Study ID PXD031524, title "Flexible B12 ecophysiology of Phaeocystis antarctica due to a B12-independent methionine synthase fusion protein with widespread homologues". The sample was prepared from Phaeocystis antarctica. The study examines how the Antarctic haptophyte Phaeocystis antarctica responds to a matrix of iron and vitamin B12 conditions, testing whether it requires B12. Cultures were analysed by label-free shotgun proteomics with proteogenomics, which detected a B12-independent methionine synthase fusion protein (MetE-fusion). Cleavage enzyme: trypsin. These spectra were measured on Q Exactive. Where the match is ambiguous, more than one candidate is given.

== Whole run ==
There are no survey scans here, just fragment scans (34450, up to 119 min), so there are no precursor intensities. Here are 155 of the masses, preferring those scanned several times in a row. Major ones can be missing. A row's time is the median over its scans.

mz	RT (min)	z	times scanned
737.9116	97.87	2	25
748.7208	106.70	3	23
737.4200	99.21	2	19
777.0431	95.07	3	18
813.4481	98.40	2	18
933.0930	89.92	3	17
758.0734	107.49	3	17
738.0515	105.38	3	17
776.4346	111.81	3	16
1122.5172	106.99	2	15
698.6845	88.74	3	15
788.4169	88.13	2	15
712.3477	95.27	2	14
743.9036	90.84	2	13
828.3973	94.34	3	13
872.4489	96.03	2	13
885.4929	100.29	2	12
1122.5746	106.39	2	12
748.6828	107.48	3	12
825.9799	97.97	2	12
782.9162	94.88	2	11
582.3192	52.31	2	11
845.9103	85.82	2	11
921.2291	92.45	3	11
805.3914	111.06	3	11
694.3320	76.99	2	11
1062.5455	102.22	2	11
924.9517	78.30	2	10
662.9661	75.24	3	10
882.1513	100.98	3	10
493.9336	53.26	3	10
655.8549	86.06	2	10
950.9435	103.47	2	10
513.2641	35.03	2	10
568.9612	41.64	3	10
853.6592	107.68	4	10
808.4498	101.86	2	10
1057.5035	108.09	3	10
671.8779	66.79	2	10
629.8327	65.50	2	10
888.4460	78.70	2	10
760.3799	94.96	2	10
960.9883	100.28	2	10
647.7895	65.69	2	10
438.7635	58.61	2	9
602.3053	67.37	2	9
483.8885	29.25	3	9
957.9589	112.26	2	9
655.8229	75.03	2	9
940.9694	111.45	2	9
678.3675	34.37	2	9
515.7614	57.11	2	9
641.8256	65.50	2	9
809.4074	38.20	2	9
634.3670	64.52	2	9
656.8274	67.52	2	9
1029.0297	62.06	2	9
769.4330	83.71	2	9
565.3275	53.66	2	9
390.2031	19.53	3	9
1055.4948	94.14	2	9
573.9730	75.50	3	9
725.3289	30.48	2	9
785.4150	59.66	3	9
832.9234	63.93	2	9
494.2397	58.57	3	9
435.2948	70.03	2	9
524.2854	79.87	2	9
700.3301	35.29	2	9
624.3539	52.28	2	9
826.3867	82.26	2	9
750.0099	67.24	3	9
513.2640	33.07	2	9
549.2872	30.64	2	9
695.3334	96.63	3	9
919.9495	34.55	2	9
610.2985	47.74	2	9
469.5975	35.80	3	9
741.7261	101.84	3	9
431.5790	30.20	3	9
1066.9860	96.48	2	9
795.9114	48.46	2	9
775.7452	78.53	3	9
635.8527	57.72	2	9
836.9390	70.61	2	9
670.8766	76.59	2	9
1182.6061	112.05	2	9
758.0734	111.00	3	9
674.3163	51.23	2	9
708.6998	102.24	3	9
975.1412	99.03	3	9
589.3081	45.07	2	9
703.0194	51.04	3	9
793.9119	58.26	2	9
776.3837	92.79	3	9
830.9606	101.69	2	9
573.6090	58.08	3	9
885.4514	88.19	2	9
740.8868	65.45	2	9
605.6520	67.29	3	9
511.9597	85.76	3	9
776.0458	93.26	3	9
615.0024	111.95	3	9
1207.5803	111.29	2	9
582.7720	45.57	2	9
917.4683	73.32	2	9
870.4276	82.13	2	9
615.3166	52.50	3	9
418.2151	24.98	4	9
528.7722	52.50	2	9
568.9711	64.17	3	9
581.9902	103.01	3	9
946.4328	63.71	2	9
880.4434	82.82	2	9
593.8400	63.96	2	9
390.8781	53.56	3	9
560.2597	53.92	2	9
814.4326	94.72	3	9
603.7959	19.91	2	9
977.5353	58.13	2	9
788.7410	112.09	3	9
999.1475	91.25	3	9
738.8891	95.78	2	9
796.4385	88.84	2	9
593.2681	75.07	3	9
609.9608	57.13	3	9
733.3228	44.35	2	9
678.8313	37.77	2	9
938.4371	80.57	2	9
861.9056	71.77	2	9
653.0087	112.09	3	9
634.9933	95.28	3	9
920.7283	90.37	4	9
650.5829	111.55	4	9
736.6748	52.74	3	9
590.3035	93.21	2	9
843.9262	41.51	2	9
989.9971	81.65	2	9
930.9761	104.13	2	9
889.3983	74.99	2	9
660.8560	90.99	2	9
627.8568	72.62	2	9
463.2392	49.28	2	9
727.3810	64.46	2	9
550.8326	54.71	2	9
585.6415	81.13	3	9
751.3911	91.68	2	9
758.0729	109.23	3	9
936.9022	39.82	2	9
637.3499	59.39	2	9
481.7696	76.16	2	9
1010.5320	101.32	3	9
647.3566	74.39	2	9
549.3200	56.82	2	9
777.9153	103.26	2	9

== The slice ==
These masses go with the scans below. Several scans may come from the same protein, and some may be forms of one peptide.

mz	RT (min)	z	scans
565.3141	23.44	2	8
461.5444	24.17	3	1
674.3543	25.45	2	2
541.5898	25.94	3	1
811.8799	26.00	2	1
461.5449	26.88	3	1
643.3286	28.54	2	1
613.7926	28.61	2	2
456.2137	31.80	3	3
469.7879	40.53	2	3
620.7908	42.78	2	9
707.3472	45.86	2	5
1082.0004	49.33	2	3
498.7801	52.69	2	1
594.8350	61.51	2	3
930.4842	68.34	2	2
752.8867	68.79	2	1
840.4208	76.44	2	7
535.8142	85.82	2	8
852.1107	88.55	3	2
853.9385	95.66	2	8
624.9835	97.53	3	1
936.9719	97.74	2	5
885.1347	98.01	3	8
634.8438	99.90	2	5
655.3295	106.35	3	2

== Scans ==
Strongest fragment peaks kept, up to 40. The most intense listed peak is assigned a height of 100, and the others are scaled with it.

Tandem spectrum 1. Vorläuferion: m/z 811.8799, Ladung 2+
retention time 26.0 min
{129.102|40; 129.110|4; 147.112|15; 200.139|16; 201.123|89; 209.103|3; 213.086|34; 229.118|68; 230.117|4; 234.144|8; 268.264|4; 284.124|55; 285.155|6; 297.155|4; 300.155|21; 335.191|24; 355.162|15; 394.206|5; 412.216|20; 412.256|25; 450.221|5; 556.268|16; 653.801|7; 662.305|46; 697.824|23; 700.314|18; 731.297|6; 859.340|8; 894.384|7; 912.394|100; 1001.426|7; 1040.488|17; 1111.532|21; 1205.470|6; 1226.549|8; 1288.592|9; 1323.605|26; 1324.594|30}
Call: DIAPDAKPDYSDTSK, confident
What each peak is:
| m/z | ion |
|---|---|
| 147.112 | y1 |
| 234.144 | y2 |
| 335.191 | y3 |
| 450.221 | y4 |
| 700.314 | y6 |
| 912.394 | y8 |
| 1040.488 | y9 |
| 1111.532 | y10 |
| 556.268 | y10^2+ |
| 1226.549 | y11 |
| 1323.605 | y12 |
| 662.305 | y12^2+ |
| 697.824 | y13^2+ |
| 229.118 | b2 |
| 300.155 | b3 |
| 129.102 | y1-H2O |
| 894.384 | y8-H2O |
| 653.801 | y12-NH3^2+ |
| 201.123 | a2 |
| 200.139 | AK internal |
| 213.086 | PD internal |
| 284.124 | APD internal |
| 355.162 | APDA internal |
| 412.216 | PDAK internal |

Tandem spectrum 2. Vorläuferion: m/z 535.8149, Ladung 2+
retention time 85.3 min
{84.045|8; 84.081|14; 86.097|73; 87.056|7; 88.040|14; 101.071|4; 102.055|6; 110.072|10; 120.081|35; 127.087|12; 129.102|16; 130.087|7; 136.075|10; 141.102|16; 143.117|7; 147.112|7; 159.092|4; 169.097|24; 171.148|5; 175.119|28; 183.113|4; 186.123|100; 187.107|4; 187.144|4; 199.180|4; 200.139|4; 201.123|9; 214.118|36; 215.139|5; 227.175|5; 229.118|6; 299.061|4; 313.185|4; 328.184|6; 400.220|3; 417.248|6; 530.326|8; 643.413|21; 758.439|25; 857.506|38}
Call: NVVDLLLER, confident
What each peak is:
| m/z | ion |
|---|---|
| 175.119 | y1 |
| 417.248 | y3 |
| 530.326 | y4 |
| 643.413 | y5 |
| 758.439 | y6 |
| 857.506 | y7 |
| 214.118 | b2 |
| 313.185 | b3 |
| 400.220 | y3-NH3 |
| 87.056 | a1 |
| 186.123 | a2 |
| 199.180 | LL-CO internal |
| 201.123 | DL-CO internal |
| 227.175 | LL internal |
| 229.118 | DL internal |
| 328.184 | VDL internal |
| 84.045 | imm(E-H2O) |
| 86.097 | imm(L/I) |
| 88.040 | imm(D) |
| 102.055 | imm(E) |

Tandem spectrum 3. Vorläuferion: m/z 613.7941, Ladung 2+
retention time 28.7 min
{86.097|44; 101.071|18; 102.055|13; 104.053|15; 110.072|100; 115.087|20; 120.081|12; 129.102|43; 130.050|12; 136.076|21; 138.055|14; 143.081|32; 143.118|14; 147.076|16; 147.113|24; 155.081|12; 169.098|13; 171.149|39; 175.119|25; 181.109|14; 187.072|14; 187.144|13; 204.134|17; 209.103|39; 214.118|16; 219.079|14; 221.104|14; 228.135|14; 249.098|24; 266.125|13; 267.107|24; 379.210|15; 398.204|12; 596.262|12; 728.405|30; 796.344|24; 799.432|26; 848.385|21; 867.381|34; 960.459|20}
Call: HAGLPTADEMGK, probable
What each peak is:
| m/z | ion |
|---|---|
| 147.113 | y1 |
| 204.134 | y2 |
| 848.385 | y8 |
| 209.103 | b2 |
| 266.125 | b3 |
| 379.210 | b4 |
| 129.102 | y1-H2O |
| 181.109 | a2 |
| 86.097 | imm(L/I) |
| 102.055 | imm(E) |
| 104.053 | imm(M) |
| 110.072 | imm(H) |

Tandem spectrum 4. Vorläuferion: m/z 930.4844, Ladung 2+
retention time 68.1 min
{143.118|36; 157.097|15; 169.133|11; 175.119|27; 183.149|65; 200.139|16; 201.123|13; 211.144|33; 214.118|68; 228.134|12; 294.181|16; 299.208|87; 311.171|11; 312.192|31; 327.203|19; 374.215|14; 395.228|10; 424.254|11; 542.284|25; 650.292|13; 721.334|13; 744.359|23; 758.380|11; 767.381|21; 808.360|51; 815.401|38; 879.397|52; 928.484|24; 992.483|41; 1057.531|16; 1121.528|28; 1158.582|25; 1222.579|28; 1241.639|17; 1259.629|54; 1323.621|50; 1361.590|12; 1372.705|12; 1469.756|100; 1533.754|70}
Call: VGGIPITTELASAM[Oxidation]EAQR, likely
What each peak is:
| m/z | ion |
|---|---|
| 175.119 | y1 |
| 374.215 | y3 |
| 650.292 | y5 |
| 721.334 | y6 |
| 808.360 | y7 |
| 879.397 | y8 |
| 992.483 | y9 |
| 1121.528 | y10 |
| 1222.579 | y11 |
| 1323.621 | y12 |
| 1533.754 | y14 |
| 767.381 | y14^2+ |
| 157.097 | b2 |
| 214.118 | b3 |
| 327.203 | b4 |
| 424.254 | b5 |
| 744.359 | y7-CH4SO |
| 815.401 | y8-CH4SO |
| 928.484 | y9-CH4SO |
| 1057.531 | y10-CH4SO |
| 1259.629 | y12-CH4SO |
| 1372.705 | y13-CH4SO |
| 1469.756 | y14-CH4SO |
| 758.380 | y14-H2O^2+ |
| 299.208 | a4 |
| 183.149 | IP-CO internal |
| 211.144 | IP internal |
| 228.134 | GGI internal |
| 294.181 | PIT-H2O internal |
| 312.192 | PIT internal |
| 542.284 | PITTE internal |

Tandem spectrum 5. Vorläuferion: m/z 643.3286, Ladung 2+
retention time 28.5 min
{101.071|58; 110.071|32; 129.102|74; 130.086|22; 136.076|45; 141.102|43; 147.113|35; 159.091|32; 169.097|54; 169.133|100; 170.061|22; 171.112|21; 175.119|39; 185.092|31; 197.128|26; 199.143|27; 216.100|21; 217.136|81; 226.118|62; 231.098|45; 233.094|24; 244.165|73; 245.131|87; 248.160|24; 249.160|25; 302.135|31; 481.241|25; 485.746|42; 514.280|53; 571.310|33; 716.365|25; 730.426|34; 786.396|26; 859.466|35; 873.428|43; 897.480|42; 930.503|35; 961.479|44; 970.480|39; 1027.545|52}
Call: LMAPSAGSPTEPK, confident
What each peak is:
| m/z | ion |
|---|---|
| 147.113 | y1 |
| 244.165 | y2 |
| 571.310 | y5 |
| 786.396 | y8 |
| 873.428 | y9 |
| 970.480 | y10 |
| 485.746 | y10^2+ |
| 245.131 | b2 |
| 129.102 | y1-H2O |
| 130.086 | y1-NH3 |
| 217.136 | a2 |

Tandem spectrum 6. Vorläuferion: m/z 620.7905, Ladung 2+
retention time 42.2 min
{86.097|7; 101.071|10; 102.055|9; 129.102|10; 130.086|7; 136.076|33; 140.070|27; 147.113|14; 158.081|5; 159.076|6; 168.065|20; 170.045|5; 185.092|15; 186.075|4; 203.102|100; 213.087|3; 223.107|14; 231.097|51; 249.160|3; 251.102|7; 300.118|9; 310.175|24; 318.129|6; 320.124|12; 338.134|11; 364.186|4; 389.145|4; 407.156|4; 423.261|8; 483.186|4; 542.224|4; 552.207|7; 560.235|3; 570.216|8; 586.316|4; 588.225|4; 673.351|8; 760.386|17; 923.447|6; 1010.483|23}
Call: TESM[Oxidation]AQETVTK, likely
What each peak is:
| m/z | ion |
|---|---|
| 147.113 | y1 |
| 923.447 | y8 |
| 1010.483 | y9 |
| 231.097 | b2 |
| 318.129 | b3 |
| 129.102 | y1-H2O |
| 130.086 | y1-NH3 |
| 213.087 | b2-H2O |
| 300.118 | b3-H2O |
| 203.102 | a2 |
| 101.071 | imm(Q) |
| 102.055 | imm(E) |

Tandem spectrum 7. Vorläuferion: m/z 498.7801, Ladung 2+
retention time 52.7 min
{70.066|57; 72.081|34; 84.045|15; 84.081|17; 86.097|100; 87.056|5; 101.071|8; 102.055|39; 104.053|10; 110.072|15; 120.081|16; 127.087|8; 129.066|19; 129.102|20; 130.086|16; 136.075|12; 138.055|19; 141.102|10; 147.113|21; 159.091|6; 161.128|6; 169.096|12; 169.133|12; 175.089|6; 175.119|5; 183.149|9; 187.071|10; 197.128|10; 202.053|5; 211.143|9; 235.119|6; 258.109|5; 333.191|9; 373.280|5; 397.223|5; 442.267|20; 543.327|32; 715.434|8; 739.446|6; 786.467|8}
Call: AGEPVPLWK, likely
What each peak is:
| m/z | ion |
|---|---|
| 147.113 | y1 |
| 333.191 | y2 |
| 543.327 | y4 |
| 739.446 | y6 |
| 129.066 | b2 |
| 258.109 | b3 |
| 129.102 | y1-H2O |
| 130.086 | y1-NH3 |
| 101.071 | a2 |
| 169.133 | PV-CO internal |
| 183.149 | PL-CO internal |
| 187.071 | GE internal |
| 197.128 | PV internal |
| 211.143 | PL internal |
| 397.223 | PLW internal |
| 70.066 | imm(P) |
| 72.081 | imm(V) |
| 84.045 | imm(E-H2O) |
| 84.081 | imm(K-NH3) |
| 86.097 | imm(L/I) |
| 102.055 | imm(E) |
| 159.091 | imm(W) |

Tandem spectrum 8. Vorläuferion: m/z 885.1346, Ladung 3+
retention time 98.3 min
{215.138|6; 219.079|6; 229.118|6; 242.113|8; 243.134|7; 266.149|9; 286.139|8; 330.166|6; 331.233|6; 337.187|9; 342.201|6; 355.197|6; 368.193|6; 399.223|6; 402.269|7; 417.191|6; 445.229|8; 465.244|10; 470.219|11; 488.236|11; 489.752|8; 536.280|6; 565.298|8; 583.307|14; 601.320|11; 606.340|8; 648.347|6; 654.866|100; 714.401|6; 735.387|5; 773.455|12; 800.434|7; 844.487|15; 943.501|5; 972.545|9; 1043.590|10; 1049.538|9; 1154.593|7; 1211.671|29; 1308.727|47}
Call: none found

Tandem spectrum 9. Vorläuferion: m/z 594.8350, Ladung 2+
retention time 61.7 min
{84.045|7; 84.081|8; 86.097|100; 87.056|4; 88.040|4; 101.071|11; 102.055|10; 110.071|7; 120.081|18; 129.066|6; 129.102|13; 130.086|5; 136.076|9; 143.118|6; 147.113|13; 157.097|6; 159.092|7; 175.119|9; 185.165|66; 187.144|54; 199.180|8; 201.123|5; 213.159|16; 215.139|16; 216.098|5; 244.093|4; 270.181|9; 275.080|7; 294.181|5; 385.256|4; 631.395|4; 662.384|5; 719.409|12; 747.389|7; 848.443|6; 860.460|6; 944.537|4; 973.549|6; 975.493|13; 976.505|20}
Call: LVGAEGPSALFK, confident
What each peak is:
| m/z | ion |
|---|---|
| 147.113 | y1 |
| 294.181 | y2 |
| 662.384 | y6 |
| 719.409 | y7 |
| 848.443 | y8 |
| 976.505 | y10 |
| 213.159 | b2 |
| 270.181 | b3 |
| 129.102 | y1-H2O |
| 130.086 | y1-NH3 |
| 185.165 | a2 |
| 101.071 | GA-CO internal |
| 129.066 | GA internal |
| 157.097 | VG internal |
| 84.045 | imm(E-H2O) |
| 84.081 | imm(K-NH3) |
| 86.097 | imm(L/I) |
| 102.055 | imm(E) |
| 120.081 | imm(F) |

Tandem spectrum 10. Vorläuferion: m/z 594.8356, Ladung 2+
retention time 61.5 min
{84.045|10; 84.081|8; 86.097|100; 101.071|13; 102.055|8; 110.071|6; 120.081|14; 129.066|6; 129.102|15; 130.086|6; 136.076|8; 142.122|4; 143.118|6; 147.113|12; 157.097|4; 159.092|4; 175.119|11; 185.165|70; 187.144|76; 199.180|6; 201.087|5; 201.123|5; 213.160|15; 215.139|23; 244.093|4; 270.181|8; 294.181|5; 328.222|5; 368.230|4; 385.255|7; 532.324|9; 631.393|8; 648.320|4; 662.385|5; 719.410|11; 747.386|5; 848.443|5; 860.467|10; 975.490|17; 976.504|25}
Same precursor as scan 9 and at about the same time. The peaks in common include scan 9's b2, b3, y1, y2, y6, y7, y8 and y10.
Call: LVGAEGPSALFK, confident
What each peak is:
| m/z | ion |
|---|---|
| 147.113 | y1 |
| 294.181 | y2 |
| 662.385 | y6 |
| 719.410 | y7 |
| 848.443 | y8 |
| 976.504 | y10 |
| 213.160 | b2 |
| 270.181 | b3 |
| 129.102 | y1-H2O |
| 130.086 | y1-NH3 |
| 185.165 | a2 |
| 101.071 | GA-CO internal |
| 129.066 | GA internal |
| 157.097 | VG internal |
| 201.087 | AE internal |
| 84.045 | imm(E-H2O) |
| 84.081 | imm(K-NH3) |
| 86.097 | imm(L/I) |
| 102.055 | imm(E) |
| 120.081 | imm(F) |

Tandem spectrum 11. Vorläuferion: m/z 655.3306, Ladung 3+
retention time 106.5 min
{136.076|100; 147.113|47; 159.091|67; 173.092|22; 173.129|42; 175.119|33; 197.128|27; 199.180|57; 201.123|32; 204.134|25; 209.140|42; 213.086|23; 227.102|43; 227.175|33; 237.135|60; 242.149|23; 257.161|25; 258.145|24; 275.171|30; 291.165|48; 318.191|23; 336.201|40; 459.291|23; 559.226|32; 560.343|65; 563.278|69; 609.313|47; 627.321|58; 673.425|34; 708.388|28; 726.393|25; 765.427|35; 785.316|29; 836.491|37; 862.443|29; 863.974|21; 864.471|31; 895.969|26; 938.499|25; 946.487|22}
Call: WAWDPELTEYITAIQK, confident
What each peak is:
| m/z | ion |
|---|---|
| 147.113 | y1 |
| 275.171 | y2 |
| 459.291 | y4 |
| 560.343 | y5 |
| 673.425 | y6 |
| 836.491 | y7 |
| 559.226 | b4 |
| 785.316 | b6 |
| 257.161 | y2-H2O |
| 258.145 | y2-NH3 |
| 136.076 | imm(Y) |
| 159.091 | imm(W) |

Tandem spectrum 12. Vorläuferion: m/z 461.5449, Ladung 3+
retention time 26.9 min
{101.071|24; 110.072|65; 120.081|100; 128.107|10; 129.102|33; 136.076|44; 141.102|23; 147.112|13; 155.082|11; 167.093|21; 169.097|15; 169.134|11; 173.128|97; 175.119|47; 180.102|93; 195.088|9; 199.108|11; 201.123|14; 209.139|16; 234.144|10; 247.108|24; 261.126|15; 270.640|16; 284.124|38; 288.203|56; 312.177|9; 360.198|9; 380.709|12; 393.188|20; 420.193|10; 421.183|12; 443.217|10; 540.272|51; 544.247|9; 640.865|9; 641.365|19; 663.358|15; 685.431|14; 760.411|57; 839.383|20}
Call: IM[Oxidation]PADPSDPMHR, confident
What each peak is:
| m/z | ion |
|---|---|
| 175.119 | y1 |
| 312.177 | y2 |
| 443.217 | y3 |
| 540.272 | y4 |
| 270.640 | y4^2+ |
| 839.383 | y7 |
| 420.193 | y7^2+ |
| 261.126 | b2 |
| 544.247 | b5 |
| 284.124 | PAD internal |
| 110.072 | imm(H) |

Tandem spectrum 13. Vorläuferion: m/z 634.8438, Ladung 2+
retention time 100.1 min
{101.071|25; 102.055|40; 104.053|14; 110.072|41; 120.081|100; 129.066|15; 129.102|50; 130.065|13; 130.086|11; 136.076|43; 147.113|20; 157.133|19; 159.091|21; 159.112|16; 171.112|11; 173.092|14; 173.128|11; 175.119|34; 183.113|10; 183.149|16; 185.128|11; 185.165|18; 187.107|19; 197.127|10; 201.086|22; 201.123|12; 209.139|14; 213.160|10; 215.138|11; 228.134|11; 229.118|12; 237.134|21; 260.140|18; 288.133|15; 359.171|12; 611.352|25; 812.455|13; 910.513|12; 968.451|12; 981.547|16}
Call: TWAWLPEPLR, probable
What each peak is:
| m/z | ion |
|---|---|
| 175.119 | y1 |
| 611.352 | y5 |
| 910.513 | y7 |
| 981.547 | y8 |
| 288.133 | b2 |
| 359.171 | b3 |
| 260.140 | a2 |
| 102.055 | imm(E) |
| 159.091 | imm(W) |

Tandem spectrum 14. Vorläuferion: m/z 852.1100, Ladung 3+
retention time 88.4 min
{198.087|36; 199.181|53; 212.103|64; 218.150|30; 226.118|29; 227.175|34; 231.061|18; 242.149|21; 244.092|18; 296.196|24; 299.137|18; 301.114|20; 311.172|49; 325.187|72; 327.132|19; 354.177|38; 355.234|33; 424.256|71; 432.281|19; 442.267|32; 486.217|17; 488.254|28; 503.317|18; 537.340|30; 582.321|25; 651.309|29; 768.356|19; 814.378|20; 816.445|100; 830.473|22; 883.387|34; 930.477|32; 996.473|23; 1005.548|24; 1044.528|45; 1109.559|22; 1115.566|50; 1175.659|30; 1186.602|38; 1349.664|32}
Call: LIQSIPNLYYYAANNPSEATIAK, confident
What each peak is:
| m/z | ion |
|---|---|
| 218.150 | y2 |
| 432.281 | y4 |
| 503.317 | y5 |
| 816.445 | y8 |
| 1044.528 | y10 |
| 1115.566 | y11 |
| 1186.602 | y12 |
| 1349.664 | y13 |
| 227.175 | b2 |
| 355.234 | b3 |
| 442.267 | b4 |
| 424.256 | b4-H2O |
| 537.340 | b5-H2O |
| 199.181 | a2 |
| 212.103 | PN internal |
| 242.149 | IQ internal |
| 299.137 | YY-CO internal |
| 325.187 | IPN internal |
| 327.132 | YY internal |
| 486.217 | PSEAT internal |
| 651.309 | PNLYY internal |
| 814.378 | PNLYYY internal |

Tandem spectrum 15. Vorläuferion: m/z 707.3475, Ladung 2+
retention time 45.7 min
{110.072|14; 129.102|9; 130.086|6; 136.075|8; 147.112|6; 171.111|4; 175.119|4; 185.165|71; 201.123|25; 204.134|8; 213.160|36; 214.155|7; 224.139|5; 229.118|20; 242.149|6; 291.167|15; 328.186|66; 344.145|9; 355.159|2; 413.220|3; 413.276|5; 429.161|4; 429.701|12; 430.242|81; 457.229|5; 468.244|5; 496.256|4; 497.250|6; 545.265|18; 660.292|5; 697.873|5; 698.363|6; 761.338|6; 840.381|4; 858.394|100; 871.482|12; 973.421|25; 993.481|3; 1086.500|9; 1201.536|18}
Call: VLDIDPTDDPTGR, confident
What each peak is:
| m/z | ion |
|---|---|
| 175.119 | y1 |
| 430.242 | y4 |
| 545.265 | y5 |
| 660.292 | y6 |
| 761.338 | y7 |
| 858.394 | y8 |
| 429.701 | y8^2+ |
| 973.421 | y9 |
| 1086.500 | y10 |
| 1201.536 | y11 |
| 213.160 | b2 |
| 328.186 | b3 |
| 413.220 | y4-NH3 |
| 840.381 | y8-H2O |
| 185.165 | a2 |
| 201.123 | LD-CO internal |
| 229.118 | LD internal |
| 344.145 | DID internal |
| 429.161 | DPTD internal |
| 457.229 | LDID internal |

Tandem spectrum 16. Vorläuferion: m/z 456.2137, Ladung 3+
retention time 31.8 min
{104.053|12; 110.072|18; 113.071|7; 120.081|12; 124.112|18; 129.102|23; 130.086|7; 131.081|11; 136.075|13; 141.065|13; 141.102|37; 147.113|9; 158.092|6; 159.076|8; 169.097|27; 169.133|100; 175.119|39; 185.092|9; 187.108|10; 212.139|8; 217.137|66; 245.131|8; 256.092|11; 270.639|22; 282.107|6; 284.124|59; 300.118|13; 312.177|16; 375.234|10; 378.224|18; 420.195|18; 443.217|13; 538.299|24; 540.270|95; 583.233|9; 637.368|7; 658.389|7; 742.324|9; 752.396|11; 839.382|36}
Relative to scan 12, this peptide measures about 15.99 Da lighter. The peaks in common include scan 12's y1, y2, y3, y4, y4^2+, y7 and y7^2+. Moved by the same mass: that scan's b2 to 245.131.
Call: IMPADPSDPMHR, confident
What each peak is:
| m/z | ion |
|---|---|
| 175.119 | y1 |
| 312.177 | y2 |
| 443.217 | y3 |
| 540.270 | y4 |
| 270.639 | y4^2+ |
| 742.324 | y6 |
| 839.382 | y7 |
| 420.195 | y7^2+ |
| 245.131 | b2 |
| 158.092 | y1-NH3 |
| 217.137 | a2 |
| 141.102 | PA-CO internal |
| 169.097 | PA internal |
| 185.092 | PS internal |
| 282.107 | DPS-H2O internal |
| 284.124 | PAD internal |
| 300.118 | DPS internal |
| 583.233 | PADPSD internal |
| 104.053 | imm(M) |
| 110.072 | imm(H) |

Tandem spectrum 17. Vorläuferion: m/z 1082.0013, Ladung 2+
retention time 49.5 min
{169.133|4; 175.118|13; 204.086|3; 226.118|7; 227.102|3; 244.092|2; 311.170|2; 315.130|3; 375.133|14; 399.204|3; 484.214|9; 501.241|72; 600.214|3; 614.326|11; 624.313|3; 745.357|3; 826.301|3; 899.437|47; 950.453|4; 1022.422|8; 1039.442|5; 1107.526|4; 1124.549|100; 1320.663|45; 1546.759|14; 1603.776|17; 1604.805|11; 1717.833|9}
Call: MDQANGPEPVPQPGMIPNDR, confident
What each peak is:
| m/z | ion |
|---|---|
| 175.118 | y1 |
| 501.241 | y4 |
| 614.326 | y5 |
| 745.357 | y6 |
| 899.437 | y8 |
| 1124.549 | y10 |
| 1320.663 | y12 |
| 1546.759 | y14 |
| 1603.776 | y15 |
| 1717.833 | y16 |
| 375.133 | b3 |
| 1039.442 | b10 |
| 484.214 | y4-NH3 |
| 1107.526 | y10-NH3 |
| 950.453 | y18-NH3^2+ |
| 600.214 | b6-NH3 |
| 826.301 | b8-NH3 |
| 1022.422 | b10-NH3 |
| 226.118 | PQ internal |
| 227.102 | PE internal |
| 244.092 | DQ internal |
| 315.130 | DQA internal |
| 399.204 | PGMI internal |
| 624.313 | PQPGMI internal |

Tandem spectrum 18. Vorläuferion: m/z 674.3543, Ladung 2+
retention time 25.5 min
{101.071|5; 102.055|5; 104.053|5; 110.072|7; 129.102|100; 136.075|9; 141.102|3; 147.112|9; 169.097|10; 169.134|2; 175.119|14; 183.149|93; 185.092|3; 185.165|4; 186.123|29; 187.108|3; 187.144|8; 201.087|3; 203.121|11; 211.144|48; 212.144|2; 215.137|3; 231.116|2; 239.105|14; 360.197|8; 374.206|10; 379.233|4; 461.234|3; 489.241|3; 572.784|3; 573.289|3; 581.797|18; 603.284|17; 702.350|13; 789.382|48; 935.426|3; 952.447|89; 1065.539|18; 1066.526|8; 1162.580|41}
Call: GKPIYSVNEANR, confident
What each peak is:
| m/z | ion |
|---|---|
| 175.119 | y1 |
| 360.197 | y3 |
| 489.241 | y4 |
| 603.284 | y5 |
| 702.350 | y6 |
| 789.382 | y7 |
| 952.447 | y8 |
| 1065.539 | y9 |
| 1162.580 | y10 |
| 581.797 | y10^2+ |
| 186.123 | b2 |
| 935.426 | y8-NH3 |
| 572.784 | y10-H2O^2+ |
| 573.289 | y10-NH3^2+ |
| 169.097 | b2-NH3 |
| 379.233 | b4-NH3 |
| 183.149 | PI-CO internal |
| 187.108 | SV internal |
| 201.087 | EA internal |
| 211.144 | PI internal |
| 374.206 | PIY internal |
| 102.055 | imm(E) |
| 136.075 | imm(Y) |

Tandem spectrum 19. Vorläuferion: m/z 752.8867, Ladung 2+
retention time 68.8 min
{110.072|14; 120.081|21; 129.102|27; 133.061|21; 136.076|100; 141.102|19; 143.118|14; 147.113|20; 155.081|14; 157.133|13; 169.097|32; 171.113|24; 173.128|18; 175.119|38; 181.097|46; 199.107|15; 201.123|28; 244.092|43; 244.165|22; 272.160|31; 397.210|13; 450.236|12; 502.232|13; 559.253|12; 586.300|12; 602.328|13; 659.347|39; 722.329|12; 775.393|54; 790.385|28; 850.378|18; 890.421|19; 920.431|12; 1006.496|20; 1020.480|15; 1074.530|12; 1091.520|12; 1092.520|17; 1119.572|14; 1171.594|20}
Call: none found
A peptide near this m/z would explain some peaks: M[Oxidation]PSAVGYQPTLATEMGGLQER [z=3] - y1 175.119, b5 502.232, b6 559.253, y5 602.328, y6 659.347, y7 790.385, b8 850.378, y9 1020.480, y10 1091.520

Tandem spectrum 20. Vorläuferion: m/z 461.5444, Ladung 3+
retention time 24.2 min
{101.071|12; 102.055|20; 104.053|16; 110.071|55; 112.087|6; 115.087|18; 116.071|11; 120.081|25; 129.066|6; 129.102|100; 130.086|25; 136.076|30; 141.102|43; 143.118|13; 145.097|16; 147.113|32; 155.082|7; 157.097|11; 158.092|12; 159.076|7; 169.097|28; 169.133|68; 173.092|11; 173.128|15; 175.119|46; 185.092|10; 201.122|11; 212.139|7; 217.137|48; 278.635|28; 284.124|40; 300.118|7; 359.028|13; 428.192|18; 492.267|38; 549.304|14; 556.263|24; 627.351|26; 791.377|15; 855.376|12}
Compared with scan 16, this peptide measures about 15.99 Da heavier. The peaks in common include scan 16's y1. Shifted by that mass, divided by the ion's charge: that scan's y4 to 556.263, y4^2+ to 278.635, y7 to 855.376, y7^2+ to 428.192.
Call: IMPADPSDPM[Oxidation]HR, probable
What each peak is:
| m/z | ion |
|---|---|
| 175.119 | y1 |
| 556.263 | y4 |
| 278.635 | y4^2+ |
| 855.376 | y7 |
| 428.192 | y7^2+ |
| 158.092 | y1-NH3 |
| 492.267 | y4-CH4SO |
| 791.377 | y7-CH4SO |
| 217.137 | a2 |
| 284.124 | PAD internal |
| 300.118 | DPS internal |
| 104.053 | imm(M) |
| 110.071 | imm(H) |
| 112.087 | imm(R-NH3) |

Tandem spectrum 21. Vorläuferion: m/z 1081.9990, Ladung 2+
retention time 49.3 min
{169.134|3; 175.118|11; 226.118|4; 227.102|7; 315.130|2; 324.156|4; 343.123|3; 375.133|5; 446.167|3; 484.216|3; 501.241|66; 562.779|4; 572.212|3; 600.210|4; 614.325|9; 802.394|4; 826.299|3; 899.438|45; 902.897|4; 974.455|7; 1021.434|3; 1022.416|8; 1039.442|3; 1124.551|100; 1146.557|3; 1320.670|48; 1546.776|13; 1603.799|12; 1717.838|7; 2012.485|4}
Same precursor as scan 17 and at about the same time. Recurring here: scan 17's y4, y5, y8, y10, y12, y14, y15 and y16.
Call: MDQANGPEPVPQPGMIPNDR, confident
What each peak is:
| m/z | ion |
|---|---|
| 175.118 | y1 |
| 501.241 | y4 |
| 614.325 | y5 |
| 802.394 | y7 |
| 899.438 | y8 |
| 1124.551 | y10 |
| 562.779 | y10^2+ |
| 1320.670 | y12 |
| 1546.776 | y14 |
| 1603.799 | y15 |
| 1717.838 | y16 |
| 375.133 | b3 |
| 446.167 | b4 |
| 1039.442 | b10 |
| 484.216 | y4-NH3 |
| 600.210 | b6-NH3 |
| 826.299 | b8-NH3 |
| 1021.434 | b10-H2O |
| 1022.416 | b10-NH3 |
| 226.118 | PQ internal |
| 227.102 | PE internal |
| 315.130 | DQA internal |
| 324.156 | PEP internal |

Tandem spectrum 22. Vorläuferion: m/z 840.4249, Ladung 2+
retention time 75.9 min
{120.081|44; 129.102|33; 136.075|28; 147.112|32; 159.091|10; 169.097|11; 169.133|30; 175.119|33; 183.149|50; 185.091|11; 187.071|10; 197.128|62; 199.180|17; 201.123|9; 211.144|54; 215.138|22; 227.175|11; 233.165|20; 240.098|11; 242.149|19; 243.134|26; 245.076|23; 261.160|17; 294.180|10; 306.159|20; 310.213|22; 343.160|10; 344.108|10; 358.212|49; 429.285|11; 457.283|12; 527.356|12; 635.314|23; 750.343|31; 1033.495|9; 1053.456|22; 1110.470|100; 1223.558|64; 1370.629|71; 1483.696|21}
Call: VPIFLGSTDDVTEMR, probable
What each peak is:
| m/z | ion |
|---|---|
| 175.119 | y1 |
| 306.159 | y2 |
| 635.314 | y5 |
| 750.343 | y6 |
| 1053.456 | y9 |
| 1110.470 | y10 |
| 1223.558 | y11 |
| 1370.629 | y12 |
| 1483.696 | y13 |
| 197.128 | b2 |
| 310.213 | b3 |
| 457.283 | b4 |
| 169.133 | a2 |
| 429.285 | a4 |
| 183.149 | PI-CO internal |
| 201.123 | VT internal |
| 211.144 | PI internal |
| 233.165 | IF-CO internal |
| 261.160 | IF internal |
| 358.212 | PIF internal |
| 120.081 | imm(F) |

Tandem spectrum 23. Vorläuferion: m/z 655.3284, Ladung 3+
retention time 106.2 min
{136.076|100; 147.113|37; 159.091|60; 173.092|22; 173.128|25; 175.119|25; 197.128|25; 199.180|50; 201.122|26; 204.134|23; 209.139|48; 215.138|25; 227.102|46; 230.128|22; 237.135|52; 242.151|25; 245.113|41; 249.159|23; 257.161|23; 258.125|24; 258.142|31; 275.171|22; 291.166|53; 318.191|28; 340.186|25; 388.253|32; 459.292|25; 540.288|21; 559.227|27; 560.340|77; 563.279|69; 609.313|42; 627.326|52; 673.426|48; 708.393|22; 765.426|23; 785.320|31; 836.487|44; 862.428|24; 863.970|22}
Same precursor as scan 11 and at about the same time. The peaks in common include that scan's b4, b6, y1, y2, y4, y5, y6 and y7.
Call: WAWDPELTEYITAIQK, probable
What each peak is:
| m/z | ion |
|---|---|
| 147.113 | y1 |
| 275.171 | y2 |
| 388.253 | y3 |
| 459.292 | y4 |
| 560.340 | y5 |
| 673.426 | y6 |
| 836.487 | y7 |
| 258.125 | b2 |
| 559.227 | b4 |
| 785.320 | b6 |
| 257.161 | y2-H2O |
| 258.142 | y2-NH3 |
| 230.128 | a2 |
| 173.092 | TA internal |
| 197.128 | LT-H2O internal |
| 215.138 | LT internal |
| 227.102 | PE internal |
| 242.151 | IQ internal |
| 340.186 | PEL internal |
| 136.076 | imm(Y) |
| 159.091 | imm(W) |

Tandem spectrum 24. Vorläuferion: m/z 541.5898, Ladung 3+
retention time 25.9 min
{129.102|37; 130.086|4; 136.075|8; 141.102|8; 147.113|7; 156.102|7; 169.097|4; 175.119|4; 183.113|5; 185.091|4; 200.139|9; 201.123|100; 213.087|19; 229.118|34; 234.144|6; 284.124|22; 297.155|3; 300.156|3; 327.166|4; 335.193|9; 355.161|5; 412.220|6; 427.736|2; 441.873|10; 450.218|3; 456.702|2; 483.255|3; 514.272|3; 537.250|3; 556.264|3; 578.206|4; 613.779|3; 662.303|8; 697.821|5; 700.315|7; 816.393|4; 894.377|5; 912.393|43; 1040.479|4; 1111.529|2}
The same neutral mass as scan 1, in a different charge state and at about the same time. Shared peaks include that scan's y4, y6, y8, y9, y10, y10^2+, y12^2+ and y13^2+.
Call: DIAPDAKPDYSDTSK, confident
What each peak is:
| m/z | ion |
|---|---|
| 147.113 | y1 |
| 234.144 | y2 |
| 335.193 | y3 |
| 450.218 | y4 |
| 537.250 | y5 |
| 700.315 | y6 |
| 912.393 | y8 |
| 456.702 | y8^2+ |
| 1040.479 | y9 |
| 1111.529 | y10 |
| 556.264 | y10^2+ |
| 613.779 | y11^2+ |
| 662.303 | y12^2+ |
| 441.873 | y12^3+ |
| 697.821 | y13^2+ |
| 229.118 | b2 |
| 300.156 | b3 |
| 129.102 | y1-H2O |
| 130.086 | y1-NH3 |
| 894.377 | y8-H2O |
| 201.123 | a2 |
| 141.102 | AP-CO internal |
| 169.097 | AP internal |
| 185.091 | PD-CO internal |
| 200.139 | AK internal |
| 213.087 | PD internal |
| 284.124 | APD internal |
| 355.161 | APDA internal |
| 412.220 | PDAK internal |
| 578.206 | PDYSD internal |
| 136.075 | imm(Y) |

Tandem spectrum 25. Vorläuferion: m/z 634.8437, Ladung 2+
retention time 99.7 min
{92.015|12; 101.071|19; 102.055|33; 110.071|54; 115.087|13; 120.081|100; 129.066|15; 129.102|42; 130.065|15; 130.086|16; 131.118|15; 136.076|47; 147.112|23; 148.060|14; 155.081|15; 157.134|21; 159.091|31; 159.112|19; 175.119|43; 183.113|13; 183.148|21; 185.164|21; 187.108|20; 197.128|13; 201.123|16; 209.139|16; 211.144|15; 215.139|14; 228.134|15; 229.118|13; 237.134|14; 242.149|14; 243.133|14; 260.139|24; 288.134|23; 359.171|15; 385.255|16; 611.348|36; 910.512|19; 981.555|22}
Same precursor as scan 13 and at about the same time. Recurring here: that scan's b2, b3, y1, y5, y7 and y8.
Call: TWAWLPEPLR, confident
What each peak is:
| m/z | ion |
|---|---|
| 175.119 | y1 |
| 385.255 | y3 |
| 611.348 | y5 |
| 910.512 | y7 |
| 981.555 | y8 |
| 288.134 | b2 |
| 359.171 | b3 |
| 260.139 | a2 |
| 102.055 | imm(E) |
| 159.091 | imm(W) |

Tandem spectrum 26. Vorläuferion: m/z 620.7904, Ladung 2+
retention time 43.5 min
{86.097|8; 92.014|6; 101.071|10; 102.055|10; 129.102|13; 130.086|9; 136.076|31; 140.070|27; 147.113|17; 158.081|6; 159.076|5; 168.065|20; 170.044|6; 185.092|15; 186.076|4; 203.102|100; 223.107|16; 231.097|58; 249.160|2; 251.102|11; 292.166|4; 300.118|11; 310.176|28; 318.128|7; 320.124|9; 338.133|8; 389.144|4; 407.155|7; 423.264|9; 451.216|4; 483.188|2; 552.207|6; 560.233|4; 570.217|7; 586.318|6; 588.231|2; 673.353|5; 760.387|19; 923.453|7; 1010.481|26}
Call: TESM[Oxidation]AQETVTK, possible
What each peak is:
| m/z | ion |
|---|---|
| 147.113 | y1 |
| 923.453 | y8 |
| 1010.481 | y9 |
| 231.097 | b2 |
| 318.128 | b3 |
| 129.102 | y1-H2O |
| 130.086 | y1-NH3 |
| 300.118 | b3-H2O |
| 203.102 | a2 |
| 101.071 | imm(Q) |
| 102.055 | imm(E) |

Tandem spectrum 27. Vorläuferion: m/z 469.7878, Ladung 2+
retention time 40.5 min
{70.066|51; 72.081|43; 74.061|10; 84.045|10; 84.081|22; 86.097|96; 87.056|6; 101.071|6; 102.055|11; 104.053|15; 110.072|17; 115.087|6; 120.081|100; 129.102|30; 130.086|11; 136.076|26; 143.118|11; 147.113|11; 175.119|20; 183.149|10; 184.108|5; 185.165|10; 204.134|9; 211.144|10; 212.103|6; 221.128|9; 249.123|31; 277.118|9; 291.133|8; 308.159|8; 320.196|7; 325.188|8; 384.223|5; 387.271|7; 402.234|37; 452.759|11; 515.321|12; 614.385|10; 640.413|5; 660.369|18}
Call: NPLVLPTGK, confident
What each peak is:
| m/z | ion |
|---|---|
| 147.113 | y1 |
| 204.134 | y2 |
| 402.234 | y4 |
| 515.321 | y5 |
| 614.385 | y6 |
| 212.103 | b2 |
| 325.188 | b3 |
| 129.102 | y1-H2O |
| 130.086 | y1-NH3 |
| 384.223 | y4-H2O |
| 308.159 | b3-NH3 |
| 87.056 | a1 |
| 184.108 | a2 |
| 183.149 | PL-CO internal |
| 211.144 | PL internal |
| 70.066 | imm(P) |
| 72.081 | imm(V) |
| 74.061 | imm(T) |
| 84.081 | imm(K-NH3) |
| 86.097 | imm(L/I) |

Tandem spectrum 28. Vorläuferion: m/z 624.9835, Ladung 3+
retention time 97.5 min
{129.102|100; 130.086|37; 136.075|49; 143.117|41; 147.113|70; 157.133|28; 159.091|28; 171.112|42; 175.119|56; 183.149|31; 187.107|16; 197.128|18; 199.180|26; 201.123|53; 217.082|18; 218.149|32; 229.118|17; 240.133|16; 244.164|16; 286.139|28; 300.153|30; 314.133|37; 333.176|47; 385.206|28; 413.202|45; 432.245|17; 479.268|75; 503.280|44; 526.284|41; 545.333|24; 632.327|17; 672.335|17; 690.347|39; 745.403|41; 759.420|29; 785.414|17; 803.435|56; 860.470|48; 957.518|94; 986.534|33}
Call: QVVADNEMGALLEGLDAK, probable
What each peak is:
| m/z | ion |
|---|---|
| 147.113 | y1 |
| 218.149 | y2 |
| 333.176 | y3 |
| 503.280 | y5 |
| 632.327 | y6 |
| 745.403 | y7 |
| 986.534 | y10 |
| 129.102 | y1-H2O |
| 130.086 | y1-NH3 |
| 201.123 | y2-NH3 |
| 672.335 | y13-NH3^2+ |
| 286.139 | VAD internal |
| 300.153 | LEG internal |
| 385.206 | VVAD internal |
Looks chimeric with: EKGIDFILPTDVIVADK [z=3] - y4 432.245, b6 690.347, y7 759.420, y8 860.470, y9 957.518

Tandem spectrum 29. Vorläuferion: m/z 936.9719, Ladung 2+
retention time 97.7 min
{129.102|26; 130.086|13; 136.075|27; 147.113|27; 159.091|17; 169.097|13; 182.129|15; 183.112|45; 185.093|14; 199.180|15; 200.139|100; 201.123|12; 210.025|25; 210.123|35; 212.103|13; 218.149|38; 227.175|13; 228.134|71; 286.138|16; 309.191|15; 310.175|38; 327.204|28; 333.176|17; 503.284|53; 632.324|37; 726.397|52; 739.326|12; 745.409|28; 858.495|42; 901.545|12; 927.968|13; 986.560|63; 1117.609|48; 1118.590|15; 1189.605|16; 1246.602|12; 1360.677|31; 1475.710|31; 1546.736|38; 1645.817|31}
The same neutral mass as scan 28, at another charge and at about the same time. The peaks in common include that scan's y1, y2, y3, y5, y6 and y7.
Call: QVVADNEMGALLEGLDAK, confident
What each peak is:
| m/z | ion |
|---|---|
| 147.113 | y1 |
| 218.149 | y2 |
| 333.176 | y3 |
| 503.284 | y5 |
| 632.324 | y6 |
| 745.409 | y7 |
| 858.495 | y8 |
| 986.560 | y10 |
| 1117.609 | y11 |
| 1360.677 | y13 |
| 1475.710 | y14 |
| 1546.736 | y15 |
| 1645.817 | y16 |
| 228.134 | b2 |
| 327.204 | b3 |
| 129.102 | y1-H2O |
| 130.086 | y1-NH3 |
| 201.123 | y2-NH3 |
| 210.123 | b2-H2O |
| 309.191 | b3-H2O |
| 310.175 | b3-NH3 |
| 739.326 | b7-NH3 |
| 200.139 | a2 |
| 927.968 | prec-H2O^2+ |
| 199.180 | LL-CO internal |
| 227.175 | LL internal |
| 286.138 | VAD internal |

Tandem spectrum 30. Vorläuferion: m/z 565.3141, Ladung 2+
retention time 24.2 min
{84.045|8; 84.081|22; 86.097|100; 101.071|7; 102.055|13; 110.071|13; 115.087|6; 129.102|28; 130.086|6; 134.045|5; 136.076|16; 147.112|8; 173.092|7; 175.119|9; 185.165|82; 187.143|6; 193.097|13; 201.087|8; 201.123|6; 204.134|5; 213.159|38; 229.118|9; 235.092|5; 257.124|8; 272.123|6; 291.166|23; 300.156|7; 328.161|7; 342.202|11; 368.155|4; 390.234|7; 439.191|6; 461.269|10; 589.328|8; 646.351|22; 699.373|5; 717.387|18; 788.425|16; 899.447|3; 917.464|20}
Call: IVEAAGGAAVSGK, confident
What each peak is:
| m/z | ion |
|---|---|
| 147.112 | y1 |
| 204.134 | y2 |
| 291.166 | y3 |
| 390.234 | y4 |
| 461.269 | y5 |
| 589.328 | y7 |
| 646.351 | y8 |
| 717.387 | y9 |
| 788.425 | y10 |
| 917.464 | y11 |
| 213.159 | b2 |
| 342.202 | b3 |
| 129.102 | y1-H2O |
| 130.086 | y1-NH3 |
| 699.373 | y9-H2O |
| 185.165 | a2 |
| 173.092 | EA-CO internal |
| 201.087 | EA internal |
| 201.123 | VE-CO internal |
| 229.118 | VE internal |
| 257.124 | AAGG internal |
| 272.123 | EAA internal |
| 300.156 | VEA internal |
| 84.045 | imm(E-H2O) |
| 84.081 | imm(K-NH3) |
| 86.097 | imm(L/I) |
| 102.055 | imm(E) |

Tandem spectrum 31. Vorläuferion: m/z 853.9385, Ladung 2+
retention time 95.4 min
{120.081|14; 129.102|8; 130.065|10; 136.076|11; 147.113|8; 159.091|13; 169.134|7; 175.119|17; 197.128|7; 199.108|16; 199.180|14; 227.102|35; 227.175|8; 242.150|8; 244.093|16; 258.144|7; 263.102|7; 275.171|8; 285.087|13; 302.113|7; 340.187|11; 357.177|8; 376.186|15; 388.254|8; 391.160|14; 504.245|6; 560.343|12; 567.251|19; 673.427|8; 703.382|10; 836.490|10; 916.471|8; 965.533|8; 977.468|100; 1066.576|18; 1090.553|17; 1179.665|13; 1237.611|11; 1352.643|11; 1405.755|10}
Compared with scan 23, this peptide measures about 257.10 Da lighter. Shared peaks include that scan's y1, y2, y3, y5, y6 and y7.
Call: WDPELTEYITAIQK, confident
What each peak is:
| m/z | ion |
|---|---|
| 147.113 | y1 |
| 275.171 | y2 |
| 388.254 | y3 |
| 560.343 | y5 |
| 673.427 | y6 |
| 836.490 | y7 |
| 965.533 | y8 |
| 1066.576 | y9 |
| 1179.665 | y10 |
| 1405.755 | y12 |
| 703.382 | y12^2+ |
| 302.113 | b2 |
| 129.102 | y1-H2O |
| 258.144 | y2-NH3 |
| 340.187 | PEL internal |
| 136.076 | imm(Y) |
| 159.091 | imm(W) |

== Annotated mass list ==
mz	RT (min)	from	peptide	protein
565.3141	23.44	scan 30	IVEAAGGAAVSGK	fructose-bisphosphatase (A0A7S0EVS8)
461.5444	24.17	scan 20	IMPADPSDPM[Oxidation]HR	K Homology domain-containing protein (A0A7S0EE98)
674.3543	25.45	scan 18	GKPIYSVNEANR	fructose-bisphosphatase (A0A7S0EVS8)
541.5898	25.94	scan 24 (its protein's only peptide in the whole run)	DIAPDAKPDYSDTSK	Uncharacterized protein (A0A7S0EIL9) (rests on one peptide)
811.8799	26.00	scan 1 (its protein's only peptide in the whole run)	DIAPDAKPDYSDTSK	Uncharacterized protein (A0A7S0EIL9) (rests on one peptide)
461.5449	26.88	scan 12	IM[Oxidation]PADPSDPMHR	K Homology domain-containing protein (A0A7S0EE98)
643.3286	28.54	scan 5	LMAPSAGSPTEPK	J domain-containing protein (A0A7S0EWR3)
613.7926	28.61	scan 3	HAGLPTADEMGK	Nuclear migration protein nudC (A0A7S0HR82)
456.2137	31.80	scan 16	IMPADPSDPMHR	K Homology domain-containing protein (A0A7S0EE98)
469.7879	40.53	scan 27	NPLVLPTGK	CobN/magnesium chelatase domain-containing protein (A0A7S0F2E2)
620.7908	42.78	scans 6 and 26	TESM[Oxidation]AQETVTK (uncertain)	Nuclear migration protein nudC (A0A7S0HR82), if the peptide is right
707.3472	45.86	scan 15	VLDIDPTDDPTGR	fructose-bisphosphatase (A0A7S0EVS8)
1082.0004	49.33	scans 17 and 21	MDQANGPEPVPQPGMIPNDR	K Homology domain-containing protein (A0A7S0EE98)
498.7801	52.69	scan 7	AGEPVPLWK (uncertain)	Mitochondrial carrier protein (A0A7S0HS83), if the peptide is right
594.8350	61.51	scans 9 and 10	LVGAEGPSALFK	Mitochondrial carrier protein (A0A7S0HS83)
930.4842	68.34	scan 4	VGGIPITTELASAM[Oxidation]EAQR (uncertain)	-
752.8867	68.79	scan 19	unlabelled	-
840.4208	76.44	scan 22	VPIFLGSTDDVTEMR	fructose-bisphosphatase (A0A7S0EVS8)
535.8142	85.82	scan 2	NVVDLLLER	CobN/magnesium chelatase domain-containing protein (A0A7S0F2E2)
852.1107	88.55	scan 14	LIQSIPNLYYYAANNPSEATIAK	CobN/magnesium chelatase domain-containing protein (A0A7S0F2E2)
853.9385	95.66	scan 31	WDPELTEYITAIQK	fructose-bisphosphatase (A0A7S0EVS8)
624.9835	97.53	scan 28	QVVADNEMGALLEGLDAK	CobN/magnesium chelatase domain-containing protein (A0A7S0F2E2)
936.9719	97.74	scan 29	QVVADNEMGALLEGLDAK	CobN/magnesium chelatase domain-containing protein (A0A7S0F2E2)
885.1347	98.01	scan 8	unlabelled	-
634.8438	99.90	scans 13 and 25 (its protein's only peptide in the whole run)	TWAWLPEPLR	Uncharacterized protein (A0A7S0HCZ3) (rests on one peptide)
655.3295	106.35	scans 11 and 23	WAWDPELTEYITAIQK	fructose-bisphosphatase (A0A7S0EVS8)

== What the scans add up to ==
- Scans 2, 14, 27, 28 and 29: 4 peptides of CobN/magnesium chelatase domain-containing protein (PANT1444_LOCUS16358, A0A7S0F2E2). These scans cover residues 12-34, 269-286, 299-307 and 328-336 of its 691 residues.
- Scans 11, 15, 18, 22, 23, 30 and 31: 6 peptides of fructose-bisphosphatase (PANT1444_LOCUS13272, A0A7S0EVS8). These scans cover residues 93-120, 176-188, 192-204 and 210-224 of its 230 residues.
- Scans 12, 16, 17, 20 and 21: 2 peptides of K Homology domain-containing protein (PANT1444_LOCUS6999, A0A7S0EE98). These scans cover residues 142-153 and 226-245 of its 546 residues.